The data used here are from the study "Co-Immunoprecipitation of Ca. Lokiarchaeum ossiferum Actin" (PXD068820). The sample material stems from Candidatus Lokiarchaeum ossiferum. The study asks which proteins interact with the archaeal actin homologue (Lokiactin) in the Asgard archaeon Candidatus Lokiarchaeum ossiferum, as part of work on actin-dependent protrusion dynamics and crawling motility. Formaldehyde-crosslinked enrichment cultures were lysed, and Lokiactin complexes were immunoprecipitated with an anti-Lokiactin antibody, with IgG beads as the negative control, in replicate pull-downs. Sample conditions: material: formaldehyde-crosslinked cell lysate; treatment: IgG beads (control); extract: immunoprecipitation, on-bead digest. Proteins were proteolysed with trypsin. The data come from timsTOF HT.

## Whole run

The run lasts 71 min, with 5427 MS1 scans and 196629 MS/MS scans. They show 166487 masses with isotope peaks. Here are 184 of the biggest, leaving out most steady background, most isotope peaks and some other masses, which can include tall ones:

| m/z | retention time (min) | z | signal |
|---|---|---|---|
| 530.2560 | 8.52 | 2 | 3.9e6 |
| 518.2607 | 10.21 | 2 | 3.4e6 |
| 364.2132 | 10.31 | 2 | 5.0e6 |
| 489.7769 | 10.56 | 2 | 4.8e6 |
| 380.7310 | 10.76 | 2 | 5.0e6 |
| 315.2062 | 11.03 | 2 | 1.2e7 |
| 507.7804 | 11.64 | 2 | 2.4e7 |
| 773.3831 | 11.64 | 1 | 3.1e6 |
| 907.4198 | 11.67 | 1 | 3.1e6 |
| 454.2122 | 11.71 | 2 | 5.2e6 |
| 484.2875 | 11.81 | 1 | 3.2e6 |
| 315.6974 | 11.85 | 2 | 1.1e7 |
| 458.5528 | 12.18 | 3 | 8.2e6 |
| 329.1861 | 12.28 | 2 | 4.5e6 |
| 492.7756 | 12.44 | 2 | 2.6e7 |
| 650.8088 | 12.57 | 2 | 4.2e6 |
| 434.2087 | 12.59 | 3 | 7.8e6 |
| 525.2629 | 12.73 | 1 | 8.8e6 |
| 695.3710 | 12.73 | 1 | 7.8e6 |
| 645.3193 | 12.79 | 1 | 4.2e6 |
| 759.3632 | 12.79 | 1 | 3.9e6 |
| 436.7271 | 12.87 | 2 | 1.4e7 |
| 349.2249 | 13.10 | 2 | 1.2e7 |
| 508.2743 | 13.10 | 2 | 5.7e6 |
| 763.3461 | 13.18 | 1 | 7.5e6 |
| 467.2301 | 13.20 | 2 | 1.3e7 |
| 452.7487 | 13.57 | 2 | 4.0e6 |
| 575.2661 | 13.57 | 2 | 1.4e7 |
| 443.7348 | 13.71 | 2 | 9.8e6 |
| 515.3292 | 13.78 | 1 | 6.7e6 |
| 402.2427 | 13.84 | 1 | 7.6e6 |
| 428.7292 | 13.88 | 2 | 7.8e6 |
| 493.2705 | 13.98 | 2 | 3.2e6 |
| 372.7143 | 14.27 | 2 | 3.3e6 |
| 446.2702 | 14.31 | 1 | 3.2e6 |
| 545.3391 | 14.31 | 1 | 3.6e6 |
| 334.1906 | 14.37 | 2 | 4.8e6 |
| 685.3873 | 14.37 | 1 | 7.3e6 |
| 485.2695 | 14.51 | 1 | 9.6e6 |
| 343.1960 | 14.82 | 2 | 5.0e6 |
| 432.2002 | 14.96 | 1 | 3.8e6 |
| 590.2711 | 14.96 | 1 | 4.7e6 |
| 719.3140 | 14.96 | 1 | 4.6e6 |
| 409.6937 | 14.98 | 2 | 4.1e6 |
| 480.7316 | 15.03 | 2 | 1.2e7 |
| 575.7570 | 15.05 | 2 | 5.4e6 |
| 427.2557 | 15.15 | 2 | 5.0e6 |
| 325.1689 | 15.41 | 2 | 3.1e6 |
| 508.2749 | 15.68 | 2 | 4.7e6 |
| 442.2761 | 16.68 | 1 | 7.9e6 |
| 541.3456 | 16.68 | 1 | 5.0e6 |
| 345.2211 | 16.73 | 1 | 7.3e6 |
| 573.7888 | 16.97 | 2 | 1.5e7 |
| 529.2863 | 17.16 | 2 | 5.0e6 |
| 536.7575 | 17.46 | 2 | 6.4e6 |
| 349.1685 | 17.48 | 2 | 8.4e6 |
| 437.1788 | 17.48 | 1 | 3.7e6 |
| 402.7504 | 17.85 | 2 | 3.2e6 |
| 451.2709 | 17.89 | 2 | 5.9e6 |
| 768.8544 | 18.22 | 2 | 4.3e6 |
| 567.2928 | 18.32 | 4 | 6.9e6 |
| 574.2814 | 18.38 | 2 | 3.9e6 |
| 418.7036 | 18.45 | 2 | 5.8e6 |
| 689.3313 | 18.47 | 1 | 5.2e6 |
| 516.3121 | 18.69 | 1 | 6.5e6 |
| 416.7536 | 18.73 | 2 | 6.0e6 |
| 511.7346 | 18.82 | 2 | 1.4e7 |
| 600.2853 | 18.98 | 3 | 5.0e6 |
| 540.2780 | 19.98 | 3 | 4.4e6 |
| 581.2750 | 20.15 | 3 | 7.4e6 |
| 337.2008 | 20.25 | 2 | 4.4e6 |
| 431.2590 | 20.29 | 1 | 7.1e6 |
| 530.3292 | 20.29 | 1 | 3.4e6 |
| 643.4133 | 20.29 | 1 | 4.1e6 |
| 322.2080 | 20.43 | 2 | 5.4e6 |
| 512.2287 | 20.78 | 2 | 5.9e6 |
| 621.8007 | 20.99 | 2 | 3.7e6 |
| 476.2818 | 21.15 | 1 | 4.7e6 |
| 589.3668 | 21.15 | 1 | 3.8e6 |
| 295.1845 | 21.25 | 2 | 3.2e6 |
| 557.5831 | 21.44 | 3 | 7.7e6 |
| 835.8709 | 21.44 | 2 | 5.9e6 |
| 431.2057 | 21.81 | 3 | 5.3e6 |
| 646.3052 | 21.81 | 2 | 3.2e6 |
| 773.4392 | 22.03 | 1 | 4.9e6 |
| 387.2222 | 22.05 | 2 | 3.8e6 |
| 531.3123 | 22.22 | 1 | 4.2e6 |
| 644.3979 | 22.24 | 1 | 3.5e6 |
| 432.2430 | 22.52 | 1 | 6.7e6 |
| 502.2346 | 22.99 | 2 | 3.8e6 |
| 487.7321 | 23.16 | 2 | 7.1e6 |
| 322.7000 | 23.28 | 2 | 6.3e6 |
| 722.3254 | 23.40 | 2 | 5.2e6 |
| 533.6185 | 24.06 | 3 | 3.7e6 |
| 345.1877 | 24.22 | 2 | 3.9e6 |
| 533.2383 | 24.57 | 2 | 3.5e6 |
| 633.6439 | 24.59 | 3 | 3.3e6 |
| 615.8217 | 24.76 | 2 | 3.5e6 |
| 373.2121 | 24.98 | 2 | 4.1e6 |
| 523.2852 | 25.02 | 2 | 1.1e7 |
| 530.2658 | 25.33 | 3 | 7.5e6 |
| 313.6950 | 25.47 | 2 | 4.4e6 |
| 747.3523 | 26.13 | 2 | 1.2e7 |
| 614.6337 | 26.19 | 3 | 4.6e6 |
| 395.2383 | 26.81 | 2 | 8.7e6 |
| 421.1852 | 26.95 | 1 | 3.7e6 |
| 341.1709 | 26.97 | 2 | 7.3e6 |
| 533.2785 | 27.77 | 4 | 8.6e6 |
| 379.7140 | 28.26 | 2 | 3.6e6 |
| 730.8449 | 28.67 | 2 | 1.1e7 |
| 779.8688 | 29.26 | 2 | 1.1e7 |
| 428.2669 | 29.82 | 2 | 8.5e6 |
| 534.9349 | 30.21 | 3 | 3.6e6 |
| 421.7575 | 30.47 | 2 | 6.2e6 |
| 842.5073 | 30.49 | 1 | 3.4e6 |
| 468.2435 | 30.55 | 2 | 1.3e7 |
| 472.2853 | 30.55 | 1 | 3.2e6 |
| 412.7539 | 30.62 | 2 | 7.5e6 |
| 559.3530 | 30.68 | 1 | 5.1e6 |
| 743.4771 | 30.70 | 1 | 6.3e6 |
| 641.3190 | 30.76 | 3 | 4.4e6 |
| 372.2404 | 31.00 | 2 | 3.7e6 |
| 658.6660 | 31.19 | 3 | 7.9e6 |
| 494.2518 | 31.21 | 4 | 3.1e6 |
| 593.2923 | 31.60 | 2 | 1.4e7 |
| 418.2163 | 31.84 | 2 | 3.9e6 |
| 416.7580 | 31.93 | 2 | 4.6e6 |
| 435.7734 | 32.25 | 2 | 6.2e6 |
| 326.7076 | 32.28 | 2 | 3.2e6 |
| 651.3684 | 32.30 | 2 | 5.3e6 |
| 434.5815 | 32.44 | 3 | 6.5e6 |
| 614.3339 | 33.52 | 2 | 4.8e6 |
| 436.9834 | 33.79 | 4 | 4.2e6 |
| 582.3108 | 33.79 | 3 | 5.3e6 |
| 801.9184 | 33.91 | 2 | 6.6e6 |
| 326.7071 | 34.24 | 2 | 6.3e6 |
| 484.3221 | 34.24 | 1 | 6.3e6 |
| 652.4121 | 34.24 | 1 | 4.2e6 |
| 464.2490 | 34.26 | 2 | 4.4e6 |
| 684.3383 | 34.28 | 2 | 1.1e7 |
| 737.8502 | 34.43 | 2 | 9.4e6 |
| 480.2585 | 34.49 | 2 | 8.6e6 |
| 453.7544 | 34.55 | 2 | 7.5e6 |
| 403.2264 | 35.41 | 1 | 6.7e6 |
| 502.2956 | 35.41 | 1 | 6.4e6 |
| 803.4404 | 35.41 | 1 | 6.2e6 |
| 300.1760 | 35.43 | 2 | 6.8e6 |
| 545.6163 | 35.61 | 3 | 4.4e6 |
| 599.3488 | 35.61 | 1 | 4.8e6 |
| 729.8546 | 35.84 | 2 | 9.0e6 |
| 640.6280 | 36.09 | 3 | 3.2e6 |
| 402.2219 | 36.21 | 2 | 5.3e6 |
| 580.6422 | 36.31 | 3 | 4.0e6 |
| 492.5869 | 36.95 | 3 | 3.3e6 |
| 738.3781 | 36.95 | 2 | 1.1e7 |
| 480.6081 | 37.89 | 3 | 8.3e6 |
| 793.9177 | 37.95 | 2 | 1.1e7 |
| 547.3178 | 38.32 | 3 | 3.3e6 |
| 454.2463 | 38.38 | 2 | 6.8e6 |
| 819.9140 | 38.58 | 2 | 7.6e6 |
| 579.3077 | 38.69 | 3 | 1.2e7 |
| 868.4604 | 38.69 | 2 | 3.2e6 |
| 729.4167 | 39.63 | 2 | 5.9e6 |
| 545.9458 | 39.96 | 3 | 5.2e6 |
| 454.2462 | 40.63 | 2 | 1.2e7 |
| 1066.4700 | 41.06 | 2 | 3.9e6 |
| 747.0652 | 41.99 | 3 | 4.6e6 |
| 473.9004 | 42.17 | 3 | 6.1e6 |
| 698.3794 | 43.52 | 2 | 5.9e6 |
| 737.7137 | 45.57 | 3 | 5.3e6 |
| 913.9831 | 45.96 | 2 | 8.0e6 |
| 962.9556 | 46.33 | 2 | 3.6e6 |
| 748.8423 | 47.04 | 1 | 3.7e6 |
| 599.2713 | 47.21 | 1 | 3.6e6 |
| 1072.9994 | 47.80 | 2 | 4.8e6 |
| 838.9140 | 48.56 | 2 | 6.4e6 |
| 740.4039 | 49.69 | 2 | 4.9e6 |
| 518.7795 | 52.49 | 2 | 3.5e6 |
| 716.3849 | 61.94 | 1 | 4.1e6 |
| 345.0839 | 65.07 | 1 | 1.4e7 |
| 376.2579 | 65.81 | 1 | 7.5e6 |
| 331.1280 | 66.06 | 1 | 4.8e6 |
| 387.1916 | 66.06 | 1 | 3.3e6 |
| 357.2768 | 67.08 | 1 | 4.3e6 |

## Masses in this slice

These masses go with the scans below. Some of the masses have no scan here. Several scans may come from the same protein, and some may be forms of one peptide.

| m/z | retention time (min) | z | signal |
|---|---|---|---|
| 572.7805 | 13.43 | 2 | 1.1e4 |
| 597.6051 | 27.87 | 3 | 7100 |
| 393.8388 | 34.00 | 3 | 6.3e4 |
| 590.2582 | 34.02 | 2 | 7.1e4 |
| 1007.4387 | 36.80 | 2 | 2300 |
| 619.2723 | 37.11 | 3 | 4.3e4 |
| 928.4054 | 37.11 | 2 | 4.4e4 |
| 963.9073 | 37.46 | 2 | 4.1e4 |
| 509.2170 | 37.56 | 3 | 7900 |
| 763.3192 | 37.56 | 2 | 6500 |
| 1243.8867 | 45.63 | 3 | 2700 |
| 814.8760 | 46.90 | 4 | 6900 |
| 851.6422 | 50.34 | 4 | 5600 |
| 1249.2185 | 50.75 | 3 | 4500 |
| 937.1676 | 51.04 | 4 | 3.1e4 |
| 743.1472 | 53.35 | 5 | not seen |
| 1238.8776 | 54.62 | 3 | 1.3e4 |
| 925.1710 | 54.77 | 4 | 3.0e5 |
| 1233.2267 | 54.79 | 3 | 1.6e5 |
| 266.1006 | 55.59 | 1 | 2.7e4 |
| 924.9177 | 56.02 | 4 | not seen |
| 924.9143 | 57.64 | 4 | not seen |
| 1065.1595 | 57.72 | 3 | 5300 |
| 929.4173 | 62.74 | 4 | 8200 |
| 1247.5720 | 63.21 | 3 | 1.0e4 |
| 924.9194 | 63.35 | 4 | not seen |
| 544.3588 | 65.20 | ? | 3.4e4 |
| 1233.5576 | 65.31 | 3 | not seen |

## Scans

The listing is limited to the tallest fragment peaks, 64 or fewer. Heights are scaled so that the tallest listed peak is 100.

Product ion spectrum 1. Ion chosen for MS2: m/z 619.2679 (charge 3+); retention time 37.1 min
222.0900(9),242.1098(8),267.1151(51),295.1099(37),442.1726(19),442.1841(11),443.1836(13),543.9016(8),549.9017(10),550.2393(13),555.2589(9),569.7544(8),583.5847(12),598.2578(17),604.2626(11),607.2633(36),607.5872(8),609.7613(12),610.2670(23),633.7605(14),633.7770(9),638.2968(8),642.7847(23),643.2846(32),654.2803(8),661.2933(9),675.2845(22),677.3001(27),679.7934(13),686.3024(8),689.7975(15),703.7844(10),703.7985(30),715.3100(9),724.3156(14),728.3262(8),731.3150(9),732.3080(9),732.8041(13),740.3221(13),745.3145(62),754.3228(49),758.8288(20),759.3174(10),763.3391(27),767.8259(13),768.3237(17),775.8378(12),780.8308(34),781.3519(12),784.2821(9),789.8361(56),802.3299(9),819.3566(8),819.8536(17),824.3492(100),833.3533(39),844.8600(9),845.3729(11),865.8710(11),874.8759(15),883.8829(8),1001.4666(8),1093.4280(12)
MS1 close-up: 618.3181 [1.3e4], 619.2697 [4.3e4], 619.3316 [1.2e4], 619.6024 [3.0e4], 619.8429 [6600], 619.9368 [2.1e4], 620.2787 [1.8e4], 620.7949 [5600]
Best hit: MYFLTAHHC[Carbamidomethyl]GMGTASTA
Assignment confidence: 99%
Identified fragments:
y15++	781.3519
b2+	295.1099
b3+	442.1841
b4+	555.2589
b8+	1001.4666
b10++	609.7613
b11++	675.2845
b12++	703.7985
b13++	754.3228
b14++	789.8361
b15++	833.3533
b16++	883.8829
y8-H2O+	677.3001
b5-H2O+	638.2968
b13-H2O++	745.3145
b14-H2O++	780.8308
b15-H2O++	824.3492
b16-H2O++	874.8759
a2+	267.1151

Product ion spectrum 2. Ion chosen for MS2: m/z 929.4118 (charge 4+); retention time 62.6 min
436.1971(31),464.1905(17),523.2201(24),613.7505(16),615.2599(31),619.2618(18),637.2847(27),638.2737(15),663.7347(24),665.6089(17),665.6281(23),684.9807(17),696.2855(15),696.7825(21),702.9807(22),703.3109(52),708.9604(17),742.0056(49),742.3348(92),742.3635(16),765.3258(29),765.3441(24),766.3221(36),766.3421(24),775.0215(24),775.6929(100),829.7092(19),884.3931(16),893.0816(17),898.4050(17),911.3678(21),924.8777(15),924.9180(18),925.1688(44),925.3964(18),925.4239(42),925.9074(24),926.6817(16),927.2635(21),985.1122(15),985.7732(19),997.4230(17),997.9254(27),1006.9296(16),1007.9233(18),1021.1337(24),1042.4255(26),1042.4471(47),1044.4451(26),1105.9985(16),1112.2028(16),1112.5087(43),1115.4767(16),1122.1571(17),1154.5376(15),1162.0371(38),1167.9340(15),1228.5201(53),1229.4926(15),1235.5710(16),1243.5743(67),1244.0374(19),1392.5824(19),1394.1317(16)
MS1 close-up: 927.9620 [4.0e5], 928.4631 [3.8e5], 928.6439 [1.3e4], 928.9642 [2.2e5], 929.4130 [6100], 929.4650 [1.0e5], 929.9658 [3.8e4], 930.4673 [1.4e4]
Best hit: MYFLTAHHC[Carbamidomethyl]GM[Oxidation]GTASTAASIVVYWNYQNSTC[Carbamidomethyl]R picked at isotope +1
Assignment confidence: 70%
Alternative assignments: other 30%
Identified fragments:
y3+	436.1971
y4+	523.2201
y5+	637.2847
y6+	765.3258
y8+	1042.4471
y9+	1228.5201
y10++	696.2855
b21++	1112.5087
b21+++	742.0056
b22++	1162.0371
b22+++	775.0215
b23++	1243.5743
y5-H2O+	619.2618
y7-NH3+	911.3678
b19-H2O++	997.4230
p-NH3++++	924.9180
internal-YWN	464.1905
y10++ iso1	696.7825
b21+++ iso1	742.3348
y6+ iso1	766.3221
p-NH3++++ iso1	925.1688
p-NH3++++ iso2	925.4239
b19-H2O++ iso1	997.9254

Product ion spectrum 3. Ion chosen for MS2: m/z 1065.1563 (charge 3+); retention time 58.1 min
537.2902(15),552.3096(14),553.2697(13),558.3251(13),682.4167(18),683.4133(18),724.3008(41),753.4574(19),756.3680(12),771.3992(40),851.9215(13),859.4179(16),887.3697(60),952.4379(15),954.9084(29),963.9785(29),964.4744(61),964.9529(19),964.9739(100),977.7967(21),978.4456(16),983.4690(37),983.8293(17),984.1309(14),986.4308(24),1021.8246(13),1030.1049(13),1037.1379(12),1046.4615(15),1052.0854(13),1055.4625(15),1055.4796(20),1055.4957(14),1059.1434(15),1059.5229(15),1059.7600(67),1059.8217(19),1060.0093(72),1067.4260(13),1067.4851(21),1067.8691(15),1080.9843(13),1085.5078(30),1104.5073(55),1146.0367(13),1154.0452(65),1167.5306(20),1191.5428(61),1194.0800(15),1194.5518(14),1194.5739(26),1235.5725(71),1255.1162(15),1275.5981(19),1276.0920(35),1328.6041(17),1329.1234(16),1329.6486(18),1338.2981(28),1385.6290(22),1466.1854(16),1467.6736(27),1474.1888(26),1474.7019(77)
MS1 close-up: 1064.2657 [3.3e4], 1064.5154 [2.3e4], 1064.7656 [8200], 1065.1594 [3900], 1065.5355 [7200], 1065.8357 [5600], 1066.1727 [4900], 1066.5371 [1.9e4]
Best hit: MYFLTAHHC[Carbamidomethyl]GMGTASTAASIVVYWNYQN
Assignment confidence: 90%
Identified fragments:
y5+	724.3008
y6+	887.3697
y7+	986.4308
y8+	1085.5078
b18++	954.9084
b21++	1104.5073
b22++	1154.0452
b23++	1235.5725
b24++	1328.6041
b25++	1385.6290
b8-H2O+	983.4690
p-H2O+++	1059.1434

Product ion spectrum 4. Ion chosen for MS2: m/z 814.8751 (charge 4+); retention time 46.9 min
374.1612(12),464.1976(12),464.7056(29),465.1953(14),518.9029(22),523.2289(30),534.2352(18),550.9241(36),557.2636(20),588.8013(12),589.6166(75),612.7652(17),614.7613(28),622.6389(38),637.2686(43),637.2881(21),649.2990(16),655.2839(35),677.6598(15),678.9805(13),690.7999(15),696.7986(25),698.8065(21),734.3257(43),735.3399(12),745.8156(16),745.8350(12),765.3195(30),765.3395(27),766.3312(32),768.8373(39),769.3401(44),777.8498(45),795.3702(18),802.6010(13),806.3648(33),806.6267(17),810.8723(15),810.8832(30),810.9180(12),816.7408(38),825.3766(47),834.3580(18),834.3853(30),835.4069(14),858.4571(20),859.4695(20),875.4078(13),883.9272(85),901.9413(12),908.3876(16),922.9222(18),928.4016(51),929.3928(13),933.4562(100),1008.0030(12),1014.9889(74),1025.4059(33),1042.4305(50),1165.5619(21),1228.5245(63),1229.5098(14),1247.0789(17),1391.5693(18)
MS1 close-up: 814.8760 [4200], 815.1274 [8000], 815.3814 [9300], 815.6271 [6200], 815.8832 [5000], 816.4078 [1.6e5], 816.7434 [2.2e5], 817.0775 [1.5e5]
Best hit: LTAHHC[Carbamidomethyl]GMGTASTAASIVVYWNYQNSTC[Carbamidomethyl]R
Assignment confidence: 99%
Identified fragments:
y4+	523.2289
y5+	637.2686
y6+	765.3395
y7+	928.4016
y7++	464.7056
y8+	1042.4305
y9+	1228.5245
y9++	614.7613
y10+	1391.5693
y11++	745.8350
y12++	795.3702
b8+	908.3876
b12++	612.7652
b14++	698.8065
b15++	734.3257
b16++	777.8498
b16+++	518.9029
b17++	834.3853
b18++	883.9272
b18+++	589.6166
b19++	933.4562
b19+++	622.6389
b20++	1014.9889
y6-H2O++	374.1612
y8-NH3+	1025.4059
b16-H2O++	768.8373
b17-H2O++	825.3766
internal-YWN	464.1976
b16-H2O++ iso1	769.3401

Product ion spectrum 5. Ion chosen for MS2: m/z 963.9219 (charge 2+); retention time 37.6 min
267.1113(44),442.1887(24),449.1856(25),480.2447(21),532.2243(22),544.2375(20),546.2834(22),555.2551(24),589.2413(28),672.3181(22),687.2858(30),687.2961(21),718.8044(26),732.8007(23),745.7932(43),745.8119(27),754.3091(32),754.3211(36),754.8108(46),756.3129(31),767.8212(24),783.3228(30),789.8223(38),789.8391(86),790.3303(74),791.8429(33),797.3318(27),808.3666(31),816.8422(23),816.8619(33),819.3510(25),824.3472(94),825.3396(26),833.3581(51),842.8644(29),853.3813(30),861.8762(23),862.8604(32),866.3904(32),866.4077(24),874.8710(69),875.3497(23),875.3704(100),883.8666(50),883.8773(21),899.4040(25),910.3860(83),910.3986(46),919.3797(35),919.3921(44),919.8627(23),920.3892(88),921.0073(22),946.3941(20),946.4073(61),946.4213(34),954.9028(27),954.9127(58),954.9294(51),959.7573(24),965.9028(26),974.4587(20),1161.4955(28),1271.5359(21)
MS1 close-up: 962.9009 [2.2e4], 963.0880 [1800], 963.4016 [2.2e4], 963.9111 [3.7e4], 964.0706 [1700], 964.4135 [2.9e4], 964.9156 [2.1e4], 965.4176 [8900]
Against scan 1, this peptide measures about 71.05 Da heavier. Shared peaks include scan 1's b4+, b13++, b14++, b15++ and b16++. Moved by the same mass, divided by the ion's charge: that scan's y15++ to 816.8619 (y16++ here).
Best hit: MYFLTAHHC[Carbamidomethyl]GMGTASTAA
Assignment confidence: 99%
Identified fragments:
y11++	532.2243
y13+	1271.5359
y16++	816.8619
b4+	555.2551
b9+	1161.4955
b13++	754.3211
b14++	789.8391
b15++	833.3581
b16++	883.8773
b17++	919.3921
b15-H2O++	824.3472
b16-H2O++	874.8710
b17-H2O++	910.3860
a2+	267.1113
p-H2O++	954.9127
b16-H2O++ iso1	875.3704

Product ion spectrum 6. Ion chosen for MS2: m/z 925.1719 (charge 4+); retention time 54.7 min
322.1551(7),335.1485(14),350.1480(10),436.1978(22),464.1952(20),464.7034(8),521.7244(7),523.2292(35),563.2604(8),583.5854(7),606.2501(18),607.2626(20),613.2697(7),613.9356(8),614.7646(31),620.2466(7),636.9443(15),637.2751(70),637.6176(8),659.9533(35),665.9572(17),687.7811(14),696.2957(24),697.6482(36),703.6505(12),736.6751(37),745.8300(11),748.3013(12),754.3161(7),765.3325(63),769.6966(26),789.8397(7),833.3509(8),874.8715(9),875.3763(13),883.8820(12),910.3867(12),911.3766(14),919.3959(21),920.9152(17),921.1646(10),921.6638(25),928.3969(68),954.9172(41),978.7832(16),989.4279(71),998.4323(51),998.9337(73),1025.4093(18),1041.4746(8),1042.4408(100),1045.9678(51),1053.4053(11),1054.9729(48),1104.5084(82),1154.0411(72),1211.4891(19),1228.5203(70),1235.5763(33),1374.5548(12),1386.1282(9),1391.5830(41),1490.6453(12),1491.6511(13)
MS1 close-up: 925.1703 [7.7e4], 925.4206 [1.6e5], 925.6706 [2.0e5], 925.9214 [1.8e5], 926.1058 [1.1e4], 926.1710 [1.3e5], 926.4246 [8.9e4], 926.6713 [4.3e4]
Compared with scan 4, the neutral mass is about 441.19 Da heavier. Shared peaks include scan 4's y6+, y7+, y7++, y8+, y9+, y9++, y10+ and y11++. Moved by the same mass, divided by the ion's charge: that scan's b12++ to 833.3509 (b15++ here), b14++ to 919.3959 (b17++ here), b15++ to 954.9172 (b18++ here), b16++ to 998.4323 (b19++ here), b16+++ to 665.9572 (b19+++ here).
Best hit: MYFLTAHHC[Carbamidomethyl]GMGTASTAASIVVYWNYQNSTC[Carbamidomethyl]R
Assignment confidence: 99%
Identified fragments:
y2+	335.1485
y3+	436.1978
y4+	523.2292
y5+	637.2751
y6+	765.3325
y7+	928.3969
y7++	464.7034
y8+	1042.4408
y8++	521.7244
y9+	1228.5203
y9++	614.7646
y10+	1391.5830
y10++	696.2957
y11+	1490.6453
y11++	745.8300
b13++	754.3161
b14++	789.8397
b15++	833.3509
b16++	883.8820
b17++	919.3959
b17+++	613.2697
b18++	954.9172
b18+++	636.9443
b19++	998.4323
b19+++	665.9572
b20++	1054.9729
b20+++	703.6505
b21++	1104.5084
b21+++	736.6751
b22++	1154.0411
b22+++	769.6966
b23++	1235.5763
y5-NH3+	620.2466
y6-NH3+	748.3013
y7-H2O+	910.3867
y7-NH3+	911.3766
y8-NH3+	1025.4093
y9-NH3+	1211.4891
y9-NH3++	606.2501
y10-NH3+	1374.5548
y10-NH3++	687.7811
b16-H2O++	874.8715
b19-H2O++	989.4279
b20-H2O++	1045.9678
p-NH3++++	920.9152
internal-YW-CO	322.1551
internal-YW	350.1480
internal-YWN	464.1952
internal-VYWN	563.2604
b16-H2O++ iso1	875.3763
p-NH3++++ iso1	921.1646
b19++ iso1	998.9337
y11+ iso1	1491.6511

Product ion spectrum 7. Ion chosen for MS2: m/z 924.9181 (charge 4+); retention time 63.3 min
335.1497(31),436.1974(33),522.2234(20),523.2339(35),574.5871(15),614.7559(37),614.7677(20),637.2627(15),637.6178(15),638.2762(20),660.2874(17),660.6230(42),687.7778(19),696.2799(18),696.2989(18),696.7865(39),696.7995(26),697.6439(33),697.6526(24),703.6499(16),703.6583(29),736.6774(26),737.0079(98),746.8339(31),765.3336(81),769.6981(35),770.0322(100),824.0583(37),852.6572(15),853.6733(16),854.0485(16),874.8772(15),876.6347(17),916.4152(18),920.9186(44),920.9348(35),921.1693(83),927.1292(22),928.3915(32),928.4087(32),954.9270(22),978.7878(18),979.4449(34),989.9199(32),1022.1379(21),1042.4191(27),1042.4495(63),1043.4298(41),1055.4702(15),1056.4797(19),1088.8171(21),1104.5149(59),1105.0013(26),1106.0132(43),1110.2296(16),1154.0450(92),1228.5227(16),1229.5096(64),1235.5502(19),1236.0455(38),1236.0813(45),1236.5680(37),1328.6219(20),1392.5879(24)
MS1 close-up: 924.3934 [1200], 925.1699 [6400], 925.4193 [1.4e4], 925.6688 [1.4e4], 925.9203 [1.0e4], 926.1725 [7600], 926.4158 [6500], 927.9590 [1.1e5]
Best hit: unidentified

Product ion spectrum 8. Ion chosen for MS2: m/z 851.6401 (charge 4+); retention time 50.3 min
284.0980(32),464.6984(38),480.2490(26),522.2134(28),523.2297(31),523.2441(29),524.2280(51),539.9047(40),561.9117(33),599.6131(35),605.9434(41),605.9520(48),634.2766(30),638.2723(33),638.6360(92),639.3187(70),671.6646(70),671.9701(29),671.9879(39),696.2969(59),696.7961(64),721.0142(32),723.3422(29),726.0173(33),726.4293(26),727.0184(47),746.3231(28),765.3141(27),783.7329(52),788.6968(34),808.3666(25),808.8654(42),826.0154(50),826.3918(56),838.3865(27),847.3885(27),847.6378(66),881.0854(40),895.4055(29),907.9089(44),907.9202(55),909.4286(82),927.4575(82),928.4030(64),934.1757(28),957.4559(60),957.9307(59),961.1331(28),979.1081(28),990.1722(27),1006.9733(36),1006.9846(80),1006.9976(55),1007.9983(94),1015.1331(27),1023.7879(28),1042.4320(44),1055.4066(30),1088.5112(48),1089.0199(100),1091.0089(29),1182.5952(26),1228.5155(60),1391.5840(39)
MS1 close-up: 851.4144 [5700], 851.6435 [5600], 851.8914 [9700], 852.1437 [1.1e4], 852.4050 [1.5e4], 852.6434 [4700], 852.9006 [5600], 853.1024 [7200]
Compared with scan 4, the neutral mass is about 147.06 Da heavier. The peaks in common include scan 4's y4+, y7+, y7++, y8+, y9+ and y10+. Moved by the same mass, divided by the ion's charge: that scan's b17++ to 907.9202 (b18++ here), b18++ to 957.4559 (b19++ here), b18+++ to 638.6360 (b19+++ here), b19++ to 1006.9846 (b20++ here), b19+++ to 671.6646 (b20+++ here).
Best hit: FLTAHHC[Carbamidomethyl]GMGTASTAASIVVYWNYQNSTC[Carbamidomethyl]R
Assignment confidence: 90%
Identified fragments:
y4+	523.2297
y7+	928.4030
y7++	464.6984
y8+	1042.4320
y9+	1228.5155
y10+	1391.5840
y10++	696.2969
y14++	895.4055
b18++	907.9202
b19++	957.4559
b19+++	638.6360
b20++	1006.9846
b20+++	671.6646
b21++	1088.5112
b21+++	726.0173
b28+++	1023.7879
y16-NH3++	957.9307
p-NH3++++	847.3885
y10++ iso1	696.7961
p-NH3++++ iso1	847.6378
b21++ iso1	1089.0199

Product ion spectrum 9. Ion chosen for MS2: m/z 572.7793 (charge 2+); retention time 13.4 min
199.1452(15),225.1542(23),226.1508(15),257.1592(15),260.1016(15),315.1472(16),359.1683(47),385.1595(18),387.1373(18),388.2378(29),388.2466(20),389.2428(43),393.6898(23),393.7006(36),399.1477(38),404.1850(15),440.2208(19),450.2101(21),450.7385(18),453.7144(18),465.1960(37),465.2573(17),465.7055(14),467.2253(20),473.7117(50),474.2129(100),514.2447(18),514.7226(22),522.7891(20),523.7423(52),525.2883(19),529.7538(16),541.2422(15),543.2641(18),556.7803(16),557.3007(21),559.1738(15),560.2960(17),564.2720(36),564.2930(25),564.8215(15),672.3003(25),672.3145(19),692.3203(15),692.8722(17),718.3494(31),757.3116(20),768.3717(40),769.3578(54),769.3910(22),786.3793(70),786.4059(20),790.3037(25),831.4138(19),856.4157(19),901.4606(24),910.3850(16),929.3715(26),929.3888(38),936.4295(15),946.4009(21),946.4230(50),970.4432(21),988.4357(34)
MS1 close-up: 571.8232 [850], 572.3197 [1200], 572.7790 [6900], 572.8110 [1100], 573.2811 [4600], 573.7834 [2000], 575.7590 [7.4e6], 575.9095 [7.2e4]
Best hit: VVC[Carbamidomethyl]PEGDGRR
Assignment confidence: 95%
Identified fragments:
y3+	388.2378
y5+	560.2960
y7+	786.3793
y7++	393.7006
y8+	946.4230
y8++	473.7117
b2+	199.1452
b3+	359.1683
b7+	757.3116
b9+	970.4432
y5-NH3+	543.2641
y6-NH3+	672.3003
y7-H2O+	768.3717
y7-NH3+	769.3578
y8-NH3+	929.3888
y8-NH3++	465.1960
y9-H2O++	514.2447
y9-NH3++	514.7226
p-NH3++	564.2720

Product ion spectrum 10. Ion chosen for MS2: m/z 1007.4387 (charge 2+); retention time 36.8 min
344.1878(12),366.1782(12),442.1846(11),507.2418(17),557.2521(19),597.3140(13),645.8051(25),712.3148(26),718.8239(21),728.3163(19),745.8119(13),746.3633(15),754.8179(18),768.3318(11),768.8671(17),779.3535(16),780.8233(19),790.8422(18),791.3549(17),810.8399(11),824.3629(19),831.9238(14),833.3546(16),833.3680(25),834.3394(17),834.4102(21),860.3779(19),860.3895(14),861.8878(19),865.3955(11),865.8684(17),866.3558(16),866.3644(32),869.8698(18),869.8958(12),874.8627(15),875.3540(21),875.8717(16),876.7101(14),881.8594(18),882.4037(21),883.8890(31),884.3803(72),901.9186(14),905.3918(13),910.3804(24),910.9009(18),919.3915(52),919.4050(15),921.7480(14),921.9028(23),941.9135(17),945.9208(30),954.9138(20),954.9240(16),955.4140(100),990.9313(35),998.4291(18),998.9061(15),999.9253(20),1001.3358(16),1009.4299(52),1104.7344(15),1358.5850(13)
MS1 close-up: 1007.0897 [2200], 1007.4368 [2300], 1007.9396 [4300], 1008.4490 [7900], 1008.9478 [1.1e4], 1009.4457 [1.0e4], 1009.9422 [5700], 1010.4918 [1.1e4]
Against scan 5, this peptide measures about 87.03 Da heavier. Recurring here: that scan's b15++, b16++ and b17++. Shifted by that mass, divided by the ion's charge: scan 5's y16++ to 860.3779 (y17++ here).
Best hit: MYFLTAHHC[Carbamidomethyl]GMGTASTAAS
Assignment confidence: 80%
Alternative assignments: other 20%
Identified fragments:
y6+	507.2418
y17++	860.3779
y18++	941.9135
b3+	442.1846
b15++	833.3546
b16++	883.8890
b17++	919.3915
b18++	954.9138
b14-H2O++	780.8233
b15-H2O++	824.3629
b16-H2O++	874.8627
b17-H2O++	910.3804
b18-H2O++	945.9208
p-H2O++	998.4291
p-NH3++	998.9061

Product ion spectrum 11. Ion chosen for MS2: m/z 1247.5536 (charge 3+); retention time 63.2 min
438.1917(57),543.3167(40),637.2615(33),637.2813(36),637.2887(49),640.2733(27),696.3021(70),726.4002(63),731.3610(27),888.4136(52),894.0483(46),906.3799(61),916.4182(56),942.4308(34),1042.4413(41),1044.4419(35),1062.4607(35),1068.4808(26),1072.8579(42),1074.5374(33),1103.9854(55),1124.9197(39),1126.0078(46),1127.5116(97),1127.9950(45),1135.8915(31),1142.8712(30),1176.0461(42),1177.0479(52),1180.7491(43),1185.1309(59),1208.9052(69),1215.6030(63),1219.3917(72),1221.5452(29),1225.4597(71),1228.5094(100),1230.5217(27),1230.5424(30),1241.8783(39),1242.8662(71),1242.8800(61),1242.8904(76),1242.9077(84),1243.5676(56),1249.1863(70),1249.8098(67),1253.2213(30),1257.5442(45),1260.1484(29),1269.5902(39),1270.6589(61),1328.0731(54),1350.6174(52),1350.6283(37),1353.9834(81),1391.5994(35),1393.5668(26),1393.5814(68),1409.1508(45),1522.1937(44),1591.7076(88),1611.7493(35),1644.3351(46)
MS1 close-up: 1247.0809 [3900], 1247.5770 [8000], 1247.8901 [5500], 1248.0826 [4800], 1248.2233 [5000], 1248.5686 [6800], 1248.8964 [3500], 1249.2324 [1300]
Best hit: no confident match

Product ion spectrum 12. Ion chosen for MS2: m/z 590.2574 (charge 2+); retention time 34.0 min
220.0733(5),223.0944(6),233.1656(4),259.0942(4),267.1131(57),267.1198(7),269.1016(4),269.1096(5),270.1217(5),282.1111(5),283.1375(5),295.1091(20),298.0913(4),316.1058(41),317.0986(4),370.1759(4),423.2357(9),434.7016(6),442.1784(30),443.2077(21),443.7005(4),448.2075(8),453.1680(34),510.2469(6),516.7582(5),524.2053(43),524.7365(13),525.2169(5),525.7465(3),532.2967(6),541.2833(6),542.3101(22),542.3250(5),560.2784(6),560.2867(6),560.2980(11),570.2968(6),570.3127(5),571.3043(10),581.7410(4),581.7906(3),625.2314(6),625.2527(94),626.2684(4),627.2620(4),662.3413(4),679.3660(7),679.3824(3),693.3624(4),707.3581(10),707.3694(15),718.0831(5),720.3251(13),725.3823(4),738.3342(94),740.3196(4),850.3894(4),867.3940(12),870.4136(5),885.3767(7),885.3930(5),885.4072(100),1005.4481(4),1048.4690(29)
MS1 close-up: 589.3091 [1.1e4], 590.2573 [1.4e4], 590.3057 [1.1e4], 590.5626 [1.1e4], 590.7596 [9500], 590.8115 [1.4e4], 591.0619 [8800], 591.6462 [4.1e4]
Relative to scan 1, this peptide measures about 676.28 Da lighter. The peaks in common include scan 1's b2+ and b3+. Moved by the same mass, divided by the ion's charge: scan 1's y15++ to 443.2077 (y7++ here).
Best hit: MYFLTAHHC[Carbamidomethyl]
Assignment confidence: 99%
Identified fragments:
y2+	316.1058
y3+	453.1680
y4+	524.2053
y5+	625.2527
y6+	738.3342
y7+	885.4072
y7++	443.2077
y8+	1048.4690
y8++	524.7365
b2+	295.1091
b3+	442.1784
y6-H2O+	720.3251
y7-H2O+	867.3940
a2+	267.1131
p-NH3++	581.7410
internal-LTAH	423.2357

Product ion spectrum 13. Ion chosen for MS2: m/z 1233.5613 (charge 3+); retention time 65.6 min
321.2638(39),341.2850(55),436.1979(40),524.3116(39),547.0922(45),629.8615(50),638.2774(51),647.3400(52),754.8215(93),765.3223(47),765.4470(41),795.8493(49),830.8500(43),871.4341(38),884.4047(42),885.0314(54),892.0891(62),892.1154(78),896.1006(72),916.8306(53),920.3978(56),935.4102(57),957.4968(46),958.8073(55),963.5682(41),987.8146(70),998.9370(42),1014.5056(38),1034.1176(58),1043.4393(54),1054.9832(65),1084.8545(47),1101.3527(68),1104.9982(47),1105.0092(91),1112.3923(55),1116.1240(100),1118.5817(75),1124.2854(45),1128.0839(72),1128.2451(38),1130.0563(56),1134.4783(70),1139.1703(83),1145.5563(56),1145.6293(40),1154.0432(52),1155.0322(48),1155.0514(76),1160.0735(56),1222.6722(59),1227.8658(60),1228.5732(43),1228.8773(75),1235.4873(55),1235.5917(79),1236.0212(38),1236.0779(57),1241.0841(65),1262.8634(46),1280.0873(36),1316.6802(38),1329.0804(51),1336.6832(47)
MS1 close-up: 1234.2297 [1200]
Best hit: no reliable match

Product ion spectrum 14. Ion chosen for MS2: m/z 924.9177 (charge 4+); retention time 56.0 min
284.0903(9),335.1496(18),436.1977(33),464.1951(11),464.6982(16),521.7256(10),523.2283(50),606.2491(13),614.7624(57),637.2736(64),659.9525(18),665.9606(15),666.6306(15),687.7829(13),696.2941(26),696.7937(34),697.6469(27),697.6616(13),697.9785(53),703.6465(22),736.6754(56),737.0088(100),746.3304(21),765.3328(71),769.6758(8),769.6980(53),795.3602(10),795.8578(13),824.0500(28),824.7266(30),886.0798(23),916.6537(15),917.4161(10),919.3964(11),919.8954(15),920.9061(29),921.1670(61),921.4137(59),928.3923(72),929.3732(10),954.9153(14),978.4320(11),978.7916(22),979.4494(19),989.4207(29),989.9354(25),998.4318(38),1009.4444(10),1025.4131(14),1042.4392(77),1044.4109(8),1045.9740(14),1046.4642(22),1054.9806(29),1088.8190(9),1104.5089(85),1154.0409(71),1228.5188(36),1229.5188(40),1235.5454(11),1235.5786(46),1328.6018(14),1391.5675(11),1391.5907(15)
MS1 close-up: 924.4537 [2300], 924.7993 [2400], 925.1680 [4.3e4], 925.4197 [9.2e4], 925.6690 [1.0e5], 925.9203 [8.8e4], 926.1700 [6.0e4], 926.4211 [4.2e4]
Best hit: none found

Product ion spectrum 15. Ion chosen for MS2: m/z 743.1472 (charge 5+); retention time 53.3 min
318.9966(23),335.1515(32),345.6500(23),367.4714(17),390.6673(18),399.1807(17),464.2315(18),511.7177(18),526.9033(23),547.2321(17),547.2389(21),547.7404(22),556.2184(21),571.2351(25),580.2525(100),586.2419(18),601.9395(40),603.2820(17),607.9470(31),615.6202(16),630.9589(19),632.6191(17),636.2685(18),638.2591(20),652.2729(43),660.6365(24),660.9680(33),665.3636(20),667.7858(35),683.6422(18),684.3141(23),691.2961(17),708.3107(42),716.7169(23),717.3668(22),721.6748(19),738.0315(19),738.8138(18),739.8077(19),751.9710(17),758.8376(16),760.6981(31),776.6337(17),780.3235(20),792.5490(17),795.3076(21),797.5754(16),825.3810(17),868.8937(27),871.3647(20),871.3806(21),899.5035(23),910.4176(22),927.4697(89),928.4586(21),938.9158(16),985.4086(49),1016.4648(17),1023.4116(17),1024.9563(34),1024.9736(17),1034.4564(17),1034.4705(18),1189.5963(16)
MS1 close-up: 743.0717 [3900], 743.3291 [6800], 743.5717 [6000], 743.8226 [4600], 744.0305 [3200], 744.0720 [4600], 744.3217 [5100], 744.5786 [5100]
Best hit: KMYFLTAHHCGMGTASTAASIVVYWNYQNSTCR
Assignment confidence: 90%
Identified fragments:
y5+	580.2525
y6+	708.3107
y7+	871.3806
y8+	985.4086
y9++	586.2419
y10++	667.7858
b14+++	526.9033
b15++	825.3810
b16++	868.8937
b19+++	660.6365
b23++	1189.5963
y6-NH3+	691.2961
y6-H2O++	345.6500
b17-H2O++	910.4176
b20-H2O++	1024.9563
b19+++ iso1	660.9680

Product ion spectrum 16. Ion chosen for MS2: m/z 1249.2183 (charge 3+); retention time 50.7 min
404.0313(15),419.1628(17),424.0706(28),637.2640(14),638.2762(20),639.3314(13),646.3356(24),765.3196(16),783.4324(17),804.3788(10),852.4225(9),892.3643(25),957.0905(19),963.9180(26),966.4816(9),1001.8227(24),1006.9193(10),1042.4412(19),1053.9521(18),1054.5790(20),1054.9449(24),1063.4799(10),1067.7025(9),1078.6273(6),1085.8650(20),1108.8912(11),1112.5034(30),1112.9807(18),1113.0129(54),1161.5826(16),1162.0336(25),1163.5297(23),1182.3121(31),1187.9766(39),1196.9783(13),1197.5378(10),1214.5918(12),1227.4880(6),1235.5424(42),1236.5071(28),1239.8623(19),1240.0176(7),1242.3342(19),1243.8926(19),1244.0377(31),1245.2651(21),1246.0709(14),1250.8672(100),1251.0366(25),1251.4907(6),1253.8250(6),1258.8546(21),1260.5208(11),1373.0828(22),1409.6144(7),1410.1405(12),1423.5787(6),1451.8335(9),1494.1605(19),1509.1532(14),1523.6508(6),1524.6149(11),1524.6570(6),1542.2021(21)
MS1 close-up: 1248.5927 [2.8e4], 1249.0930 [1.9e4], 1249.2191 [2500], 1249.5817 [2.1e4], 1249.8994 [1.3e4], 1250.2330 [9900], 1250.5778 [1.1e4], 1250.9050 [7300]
Best hit: MYFLTAHHC[Carbamidomethyl]GM[Oxidation]GTASTAASIVVYW[Dioxidation]NYQNSTC[Carbamidomethyl]R
Assignment confidence: 30%
Alternative assignments: other 70%
Identified fragments:
y5+	637.2640
y6+	765.3196
y8+	1042.4412
y9+	1260.5208
y10+	1423.5787
y24++	1373.0828
b13+	1523.6508
b21++	1112.5034
b22++	1162.0336
b25++	1409.6144
y3-NH3+	419.1628
b20-H2O++	1053.9521
b21++ iso1	1113.0129
b13+ iso1	1524.6570

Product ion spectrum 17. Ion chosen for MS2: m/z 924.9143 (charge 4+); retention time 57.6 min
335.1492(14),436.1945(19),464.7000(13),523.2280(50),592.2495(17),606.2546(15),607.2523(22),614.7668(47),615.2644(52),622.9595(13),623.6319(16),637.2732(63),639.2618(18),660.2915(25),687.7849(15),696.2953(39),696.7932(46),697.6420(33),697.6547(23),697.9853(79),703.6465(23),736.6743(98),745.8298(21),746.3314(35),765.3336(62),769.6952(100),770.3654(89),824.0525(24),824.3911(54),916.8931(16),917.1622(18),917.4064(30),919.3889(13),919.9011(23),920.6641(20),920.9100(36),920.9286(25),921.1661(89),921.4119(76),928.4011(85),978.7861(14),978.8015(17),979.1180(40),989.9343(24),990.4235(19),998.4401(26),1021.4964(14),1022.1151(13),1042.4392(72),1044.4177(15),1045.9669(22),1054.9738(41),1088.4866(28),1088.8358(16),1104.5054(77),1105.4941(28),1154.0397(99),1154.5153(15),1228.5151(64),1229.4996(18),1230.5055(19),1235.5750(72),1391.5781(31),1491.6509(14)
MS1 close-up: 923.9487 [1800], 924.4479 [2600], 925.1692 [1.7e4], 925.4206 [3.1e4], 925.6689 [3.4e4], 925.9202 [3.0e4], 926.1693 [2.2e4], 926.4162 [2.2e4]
Best hit: unassigned

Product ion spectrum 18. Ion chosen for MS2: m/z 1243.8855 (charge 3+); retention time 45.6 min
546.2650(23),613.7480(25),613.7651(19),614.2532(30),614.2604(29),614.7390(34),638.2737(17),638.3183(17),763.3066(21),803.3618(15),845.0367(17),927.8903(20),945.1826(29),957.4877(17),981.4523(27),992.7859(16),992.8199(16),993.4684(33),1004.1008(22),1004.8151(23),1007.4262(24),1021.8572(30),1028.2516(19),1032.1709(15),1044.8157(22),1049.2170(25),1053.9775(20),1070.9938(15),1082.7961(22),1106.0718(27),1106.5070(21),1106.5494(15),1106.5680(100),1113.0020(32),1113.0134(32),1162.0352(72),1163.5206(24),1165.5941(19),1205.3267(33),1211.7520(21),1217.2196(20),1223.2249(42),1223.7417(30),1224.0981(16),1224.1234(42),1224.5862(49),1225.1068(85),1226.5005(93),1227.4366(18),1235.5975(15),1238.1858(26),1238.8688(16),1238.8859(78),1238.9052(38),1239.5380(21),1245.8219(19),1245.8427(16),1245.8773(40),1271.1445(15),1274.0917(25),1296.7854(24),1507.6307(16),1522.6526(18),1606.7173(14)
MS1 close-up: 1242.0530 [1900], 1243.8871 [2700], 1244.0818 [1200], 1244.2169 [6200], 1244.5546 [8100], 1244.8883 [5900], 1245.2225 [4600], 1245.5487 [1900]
Best hit: MYFLTAHHC[Carbamidomethyl]GM[Oxidation]GTASTAASIVVYW[Oxidation]NYQNSTC[Carbamidomethyl]R
Assignment confidence: 10%
Alternative assignments: M[Oxidation]YFLTAHHC[Carbamidomethyl]GMGTASTAASIVVYW[Oxidation]NYQNSTC[Carbamidomethyl]R 10%; other 80%
Localization is not certain.
Identified fragments (best match):
y12++	803.3618
b22++	1162.0352
y9-H2O+	1226.5005
y9-H2O++	613.7480
y9-NH3++	614.2532
b20-H2O++	1053.9775
p-NH3+++	1238.1858

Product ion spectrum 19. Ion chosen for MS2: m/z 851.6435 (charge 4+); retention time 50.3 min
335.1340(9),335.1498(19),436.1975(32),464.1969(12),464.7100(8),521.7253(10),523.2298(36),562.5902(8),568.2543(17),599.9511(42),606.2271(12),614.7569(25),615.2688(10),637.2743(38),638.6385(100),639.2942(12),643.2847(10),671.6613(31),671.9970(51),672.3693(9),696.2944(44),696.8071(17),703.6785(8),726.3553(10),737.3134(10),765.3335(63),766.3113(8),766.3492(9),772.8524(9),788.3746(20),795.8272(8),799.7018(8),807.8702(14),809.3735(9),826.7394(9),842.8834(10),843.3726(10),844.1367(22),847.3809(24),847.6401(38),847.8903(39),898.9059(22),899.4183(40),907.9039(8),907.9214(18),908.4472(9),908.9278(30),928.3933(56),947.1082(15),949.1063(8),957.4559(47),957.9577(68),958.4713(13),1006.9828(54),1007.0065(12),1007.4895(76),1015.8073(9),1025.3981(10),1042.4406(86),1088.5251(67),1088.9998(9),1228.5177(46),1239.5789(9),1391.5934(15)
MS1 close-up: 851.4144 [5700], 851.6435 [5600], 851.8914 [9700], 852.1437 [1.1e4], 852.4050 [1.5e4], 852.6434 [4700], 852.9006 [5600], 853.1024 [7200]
The same precursor as scan 8 and at about the same time. The peaks in common include that scan's b20+++, b21++, y4+, y7+, y8+, y9+, y10+ and y10++.
Best hit: FLTAHHC[Carbamidomethyl]GMGTASTAASIVVYWNYQNSTC[Carbamidomethyl]R
Assignment confidence: 90%
Identified fragments:
y2+	335.1498
y3+	436.1975
y4+	523.2298
y5+	637.2743
y6+	765.3335
y7+	928.3933
y8+	1042.4406
y8++	521.7253
y9+	1228.5177
y9++	614.7569
y10+	1391.5934
y10++	696.2944
b16++	807.8702
b18++	907.9214
b19++	957.4559
b19+++	638.6385
b20++	1006.9828
b20+++	671.6613
b21++	1088.5251
y11-NH3++	737.3134
p-NH3++++	847.3809
internal-YWN	464.1969
b20+++ iso1	671.9970
b19++ iso1	957.9577
b20++ iso1	1007.4895

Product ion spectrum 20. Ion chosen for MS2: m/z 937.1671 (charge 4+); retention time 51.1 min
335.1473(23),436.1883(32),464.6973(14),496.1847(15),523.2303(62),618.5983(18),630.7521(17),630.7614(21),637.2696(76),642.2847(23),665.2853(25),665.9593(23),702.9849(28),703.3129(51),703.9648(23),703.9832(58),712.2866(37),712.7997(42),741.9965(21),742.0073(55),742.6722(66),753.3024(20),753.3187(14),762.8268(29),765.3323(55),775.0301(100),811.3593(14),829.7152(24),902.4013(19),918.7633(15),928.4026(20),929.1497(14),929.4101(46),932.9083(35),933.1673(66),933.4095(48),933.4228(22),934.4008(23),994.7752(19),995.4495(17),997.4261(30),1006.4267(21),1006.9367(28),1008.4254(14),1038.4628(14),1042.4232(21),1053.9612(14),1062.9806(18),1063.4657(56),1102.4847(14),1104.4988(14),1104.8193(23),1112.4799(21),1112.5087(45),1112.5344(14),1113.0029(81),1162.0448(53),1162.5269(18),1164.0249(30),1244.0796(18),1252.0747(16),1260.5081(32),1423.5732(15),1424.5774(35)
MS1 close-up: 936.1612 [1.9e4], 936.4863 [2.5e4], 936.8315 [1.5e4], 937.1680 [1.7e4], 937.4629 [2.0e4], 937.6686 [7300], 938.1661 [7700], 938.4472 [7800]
Best hit: MYFLTAHHC[Carbamidomethyl]GM[Oxidation]GTASTAASIVVYW[Dioxidation]NYQNSTC[Carbamidomethyl]R
Assignment confidence: 25%
Alternative assignments: M[Oxidation]YFLTAHHC[Carbamidomethyl]GMGTASTAASIVVYW[Dioxidation]NYQNSTC[Carbamidomethyl]R 5%; other 70%
Localization is not certain.
Identified fragments (best match):
y2+	335.1473
y4+	523.2303
y5+	637.2696
y6+	765.3323
y7+	928.4026
y7++	464.6973
y8+	1042.4232
y9+	1260.5081
y9++	630.7614
y10+	1423.5732
y10++	712.2866
y12++	811.3593
y20++	1162.5269
b17+++	618.5983
b18+++	642.2847
b19++	1006.4267
b20++	1062.9806
b21++	1112.5087
b21+++	742.0073
b22++	1162.0448
b22+++	775.0301
y14-H2O++	902.4013
b13-H2O++	753.3024
b19-H2O++	997.4261
b20-H2O++	1053.9612
p-NH3++++	932.9083
internal-YW[Dioxidation]N	496.1847
p-NH3++++ iso1	933.1673
p-NH3++++ iso2	933.4228
b19++ iso1	1006.9367
b21++ iso1	1113.0029

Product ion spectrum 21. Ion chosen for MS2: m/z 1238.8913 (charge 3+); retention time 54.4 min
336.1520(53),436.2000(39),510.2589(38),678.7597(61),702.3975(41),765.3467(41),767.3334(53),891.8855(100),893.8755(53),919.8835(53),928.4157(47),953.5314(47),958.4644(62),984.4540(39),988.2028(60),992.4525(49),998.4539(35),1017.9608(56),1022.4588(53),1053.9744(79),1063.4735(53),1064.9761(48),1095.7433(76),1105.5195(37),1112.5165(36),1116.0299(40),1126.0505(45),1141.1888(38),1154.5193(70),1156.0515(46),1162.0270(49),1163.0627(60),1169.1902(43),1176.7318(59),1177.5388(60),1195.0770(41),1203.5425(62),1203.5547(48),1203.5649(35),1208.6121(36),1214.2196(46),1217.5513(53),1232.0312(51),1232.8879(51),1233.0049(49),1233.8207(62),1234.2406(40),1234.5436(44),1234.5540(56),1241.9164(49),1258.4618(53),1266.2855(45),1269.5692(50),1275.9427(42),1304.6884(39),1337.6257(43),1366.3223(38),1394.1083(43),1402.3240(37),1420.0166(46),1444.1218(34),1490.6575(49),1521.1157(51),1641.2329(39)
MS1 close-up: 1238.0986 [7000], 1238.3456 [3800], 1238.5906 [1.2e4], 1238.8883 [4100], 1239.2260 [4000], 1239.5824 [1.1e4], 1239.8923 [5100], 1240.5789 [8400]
Best hit: unidentified

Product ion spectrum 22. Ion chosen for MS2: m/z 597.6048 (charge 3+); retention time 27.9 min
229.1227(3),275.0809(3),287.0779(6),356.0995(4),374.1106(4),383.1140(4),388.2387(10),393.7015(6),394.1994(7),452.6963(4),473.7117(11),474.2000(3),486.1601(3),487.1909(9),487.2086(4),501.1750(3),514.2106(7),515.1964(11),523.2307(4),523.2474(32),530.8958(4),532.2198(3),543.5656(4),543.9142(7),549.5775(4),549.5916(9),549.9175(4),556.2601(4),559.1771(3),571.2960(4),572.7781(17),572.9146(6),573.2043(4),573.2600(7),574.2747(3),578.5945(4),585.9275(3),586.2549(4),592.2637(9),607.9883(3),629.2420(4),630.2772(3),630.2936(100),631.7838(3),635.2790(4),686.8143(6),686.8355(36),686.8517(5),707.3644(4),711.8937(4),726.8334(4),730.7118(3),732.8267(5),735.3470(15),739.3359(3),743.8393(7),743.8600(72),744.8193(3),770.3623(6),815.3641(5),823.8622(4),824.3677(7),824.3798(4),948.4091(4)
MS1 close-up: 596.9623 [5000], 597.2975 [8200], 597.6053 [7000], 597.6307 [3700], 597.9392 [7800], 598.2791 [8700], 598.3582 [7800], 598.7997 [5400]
Relative to scan 9, this peptide measures about 646.25 Da heavier. Shared peaks include scan 9's y3+, y7++ and y8++.
Best hit: GSC[Carbamidomethyl]NIDVVC[Carbamidomethyl]PEGDGRR
Assignment confidence: 99%
Identified fragments:
y3+	388.2387
y7++	393.7015
y8++	473.7117
y9++	523.2474
y10++	572.7781
y11++	630.2936
y12++	686.8355
y13++	743.8600
y14++	823.8622
y15+++	578.5945
b5+	532.2198
y13-NH3++	735.3470
y14-NH3++	815.3641
b3-H2O+	287.0779
b5-H2O+	514.2106
b5-NH3+	515.1964
b6-H2O+	629.2420
internal-C[Carbamidomethyl]N	275.0809
internal-DVVC[Carbamidomethyl]	474.2000
y14++ iso1	824.3677

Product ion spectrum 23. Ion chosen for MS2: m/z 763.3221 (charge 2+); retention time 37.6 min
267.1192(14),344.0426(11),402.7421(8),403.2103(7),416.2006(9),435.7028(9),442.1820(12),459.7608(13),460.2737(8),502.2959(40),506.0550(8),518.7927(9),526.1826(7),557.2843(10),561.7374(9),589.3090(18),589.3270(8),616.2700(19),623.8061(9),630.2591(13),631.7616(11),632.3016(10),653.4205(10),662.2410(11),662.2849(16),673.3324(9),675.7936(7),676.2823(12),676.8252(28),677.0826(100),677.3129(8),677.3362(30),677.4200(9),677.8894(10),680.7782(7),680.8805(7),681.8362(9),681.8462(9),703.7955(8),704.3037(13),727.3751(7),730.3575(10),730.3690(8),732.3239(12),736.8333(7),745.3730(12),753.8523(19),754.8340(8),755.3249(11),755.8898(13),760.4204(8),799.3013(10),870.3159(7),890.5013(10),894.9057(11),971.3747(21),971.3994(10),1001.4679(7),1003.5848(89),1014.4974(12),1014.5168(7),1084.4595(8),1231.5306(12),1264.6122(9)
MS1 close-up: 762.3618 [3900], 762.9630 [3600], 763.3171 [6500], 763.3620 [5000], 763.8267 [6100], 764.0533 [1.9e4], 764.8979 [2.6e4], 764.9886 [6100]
Compared with scan 1, this peptide measures about 330.15 Da lighter. The peaks in common include that scan's b3+, b8+ and b12++. Moved by the same mass, divided by the ion's charge: scan 1's y15++ to 616.2700 (y11++ here).
Best hit: MYFLTAHHC[Carbamidomethyl]GMGT
Assignment confidence: 90%
Identified fragments:
y6+	662.2410
y7+	799.3013
y9+	971.3747
y10+	1084.4595
y11+	1231.5306
y11++	616.2700
b3+	442.1820
b8+	1001.4679
b12++	703.7955
a2+	267.1192
b12++ iso1	704.3037

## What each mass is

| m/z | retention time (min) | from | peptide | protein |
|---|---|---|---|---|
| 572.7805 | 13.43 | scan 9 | VVC[Carbamidomethyl]PEGDGRR | Protease 1 (P15636) of Achromobacter lyticus, a contaminant |
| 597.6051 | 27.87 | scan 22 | GSC[Carbamidomethyl]NIDVVC[Carbamidomethyl]PEGDGRR | Protease 1 (P15636) of Achromobacter lyticus, a contaminant |
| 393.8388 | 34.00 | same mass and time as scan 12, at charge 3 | MYFLTAHHC[Carbamidomethyl] | Protease 1 (P15636) of Achromobacter lyticus, a contaminant |
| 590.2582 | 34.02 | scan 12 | MYFLTAHHC[Carbamidomethyl] | Protease 1 (P15636) of Achromobacter lyticus, a contaminant |
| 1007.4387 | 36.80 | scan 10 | MYFLTAHHC[Carbamidomethyl]GMGTASTAAS (uncertain) | Protease 1 (P15636) of Achromobacter lyticus, a contaminant, if the peptide is right |
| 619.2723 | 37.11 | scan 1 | MYFLTAHHC[Carbamidomethyl]GMGTASTA | Protease 1 (P15636) of Achromobacter lyticus, a contaminant |
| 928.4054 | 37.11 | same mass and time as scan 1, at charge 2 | MYFLTAHHC[Carbamidomethyl]GMGTASTA | Protease 1 (P15636) of Achromobacter lyticus, a contaminant |
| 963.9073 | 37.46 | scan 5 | MYFLTAHHC[Carbamidomethyl]GMGTASTAA | Protease 1 (P15636) of Achromobacter lyticus, a contaminant |
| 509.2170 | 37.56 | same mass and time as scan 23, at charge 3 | MYFLTAHHC[Carbamidomethyl]GMGT | Protease 1 (P15636) of Achromobacter lyticus, a contaminant |
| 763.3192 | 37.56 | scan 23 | MYFLTAHHC[Carbamidomethyl]GMGT | Protease 1 (P15636) of Achromobacter lyticus, a contaminant |
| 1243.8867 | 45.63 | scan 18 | MYFLTAHHC[Carbamidomethyl]GM[Oxidation]GTASTAASIVVYW[Oxidation]NYQNSTC[Carbamidomethyl]R (only a guess) | Protease 1 (P15636) of Achromobacter lyticus, a contaminant, if the peptide is right |
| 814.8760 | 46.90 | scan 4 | LTAHHC[Carbamidomethyl]GMGTASTAASIVVYWNYQNSTC[Carbamidomethyl]R | Protease 1 (P15636) of Achromobacter lyticus, a contaminant |
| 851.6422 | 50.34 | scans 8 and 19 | FLTAHHC[Carbamidomethyl]GMGTASTAASIVVYWNYQNSTC[Carbamidomethyl]R | Protease 1 (P15636) of Achromobacter lyticus, a contaminant |
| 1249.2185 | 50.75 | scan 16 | MYFLTAHHC[Carbamidomethyl]GM[Oxidation]GTASTAASIVVYW[Dioxidation]NYQNSTC[Carbamidomethyl]R (only a guess) | Protease 1 (P15636) of Achromobacter lyticus, a contaminant, if the peptide is right |
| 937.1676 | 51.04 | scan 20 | MYFLTAHHC[Carbamidomethyl]GM[Oxidation]GTASTAASIVVYW[Dioxidation]NYQNSTC[Carbamidomethyl]R (only a guess) | Protease 1 (P15636) of Achromobacter lyticus, a contaminant, if the peptide is right |
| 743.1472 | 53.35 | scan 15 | KMYFLTAHHCGMGTASTAASIVVYWNYQNSTCR | Protease 1 (P15636) of Achromobacter lyticus, a contaminant |
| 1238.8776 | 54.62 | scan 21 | no label | - |
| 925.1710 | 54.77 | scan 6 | MYFLTAHHC[Carbamidomethyl]GMGTASTAASIVVYWNYQNSTC[Carbamidomethyl]R | Protease 1 (P15636) of Achromobacter lyticus, a contaminant |
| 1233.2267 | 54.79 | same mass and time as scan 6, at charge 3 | MYFLTAHHC[Carbamidomethyl]GMGTASTAASIVVYWNYQNSTC[Carbamidomethyl]R | Protease 1 (P15636) of Achromobacter lyticus, a contaminant |
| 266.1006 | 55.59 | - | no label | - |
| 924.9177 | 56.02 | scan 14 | no label | - |
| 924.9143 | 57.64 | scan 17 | no label | - |
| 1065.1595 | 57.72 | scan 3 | MYFLTAHHC[Carbamidomethyl]GMGTASTAASIVVYWNYQN | Protease 1 (P15636) of Achromobacter lyticus, a contaminant |
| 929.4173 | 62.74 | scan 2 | MYFLTAHHC[Carbamidomethyl]GM[Oxidation]GTASTAASIVVYWNYQNSTC[Carbamidomethyl]R picked at isotope +1 (uncertain) | Protease 1 (P15636) of Achromobacter lyticus, a contaminant, if the peptide is right |
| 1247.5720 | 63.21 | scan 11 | no label | - |
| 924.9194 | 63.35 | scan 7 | no label | - |
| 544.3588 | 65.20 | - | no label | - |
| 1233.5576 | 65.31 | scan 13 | no label | - |

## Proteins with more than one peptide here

- Scans 1, 3, 4, 5, 6, 8, 9, 12, 15, 19, 22 and 23: 11 peptides of Protease 1 (P15636, Achromobacter lyticus), a common contaminant. These scans cover residues 209-224 and 254-286 of its 653 residues. Scans 2, 10, 16, 18 and 20 may belong here too.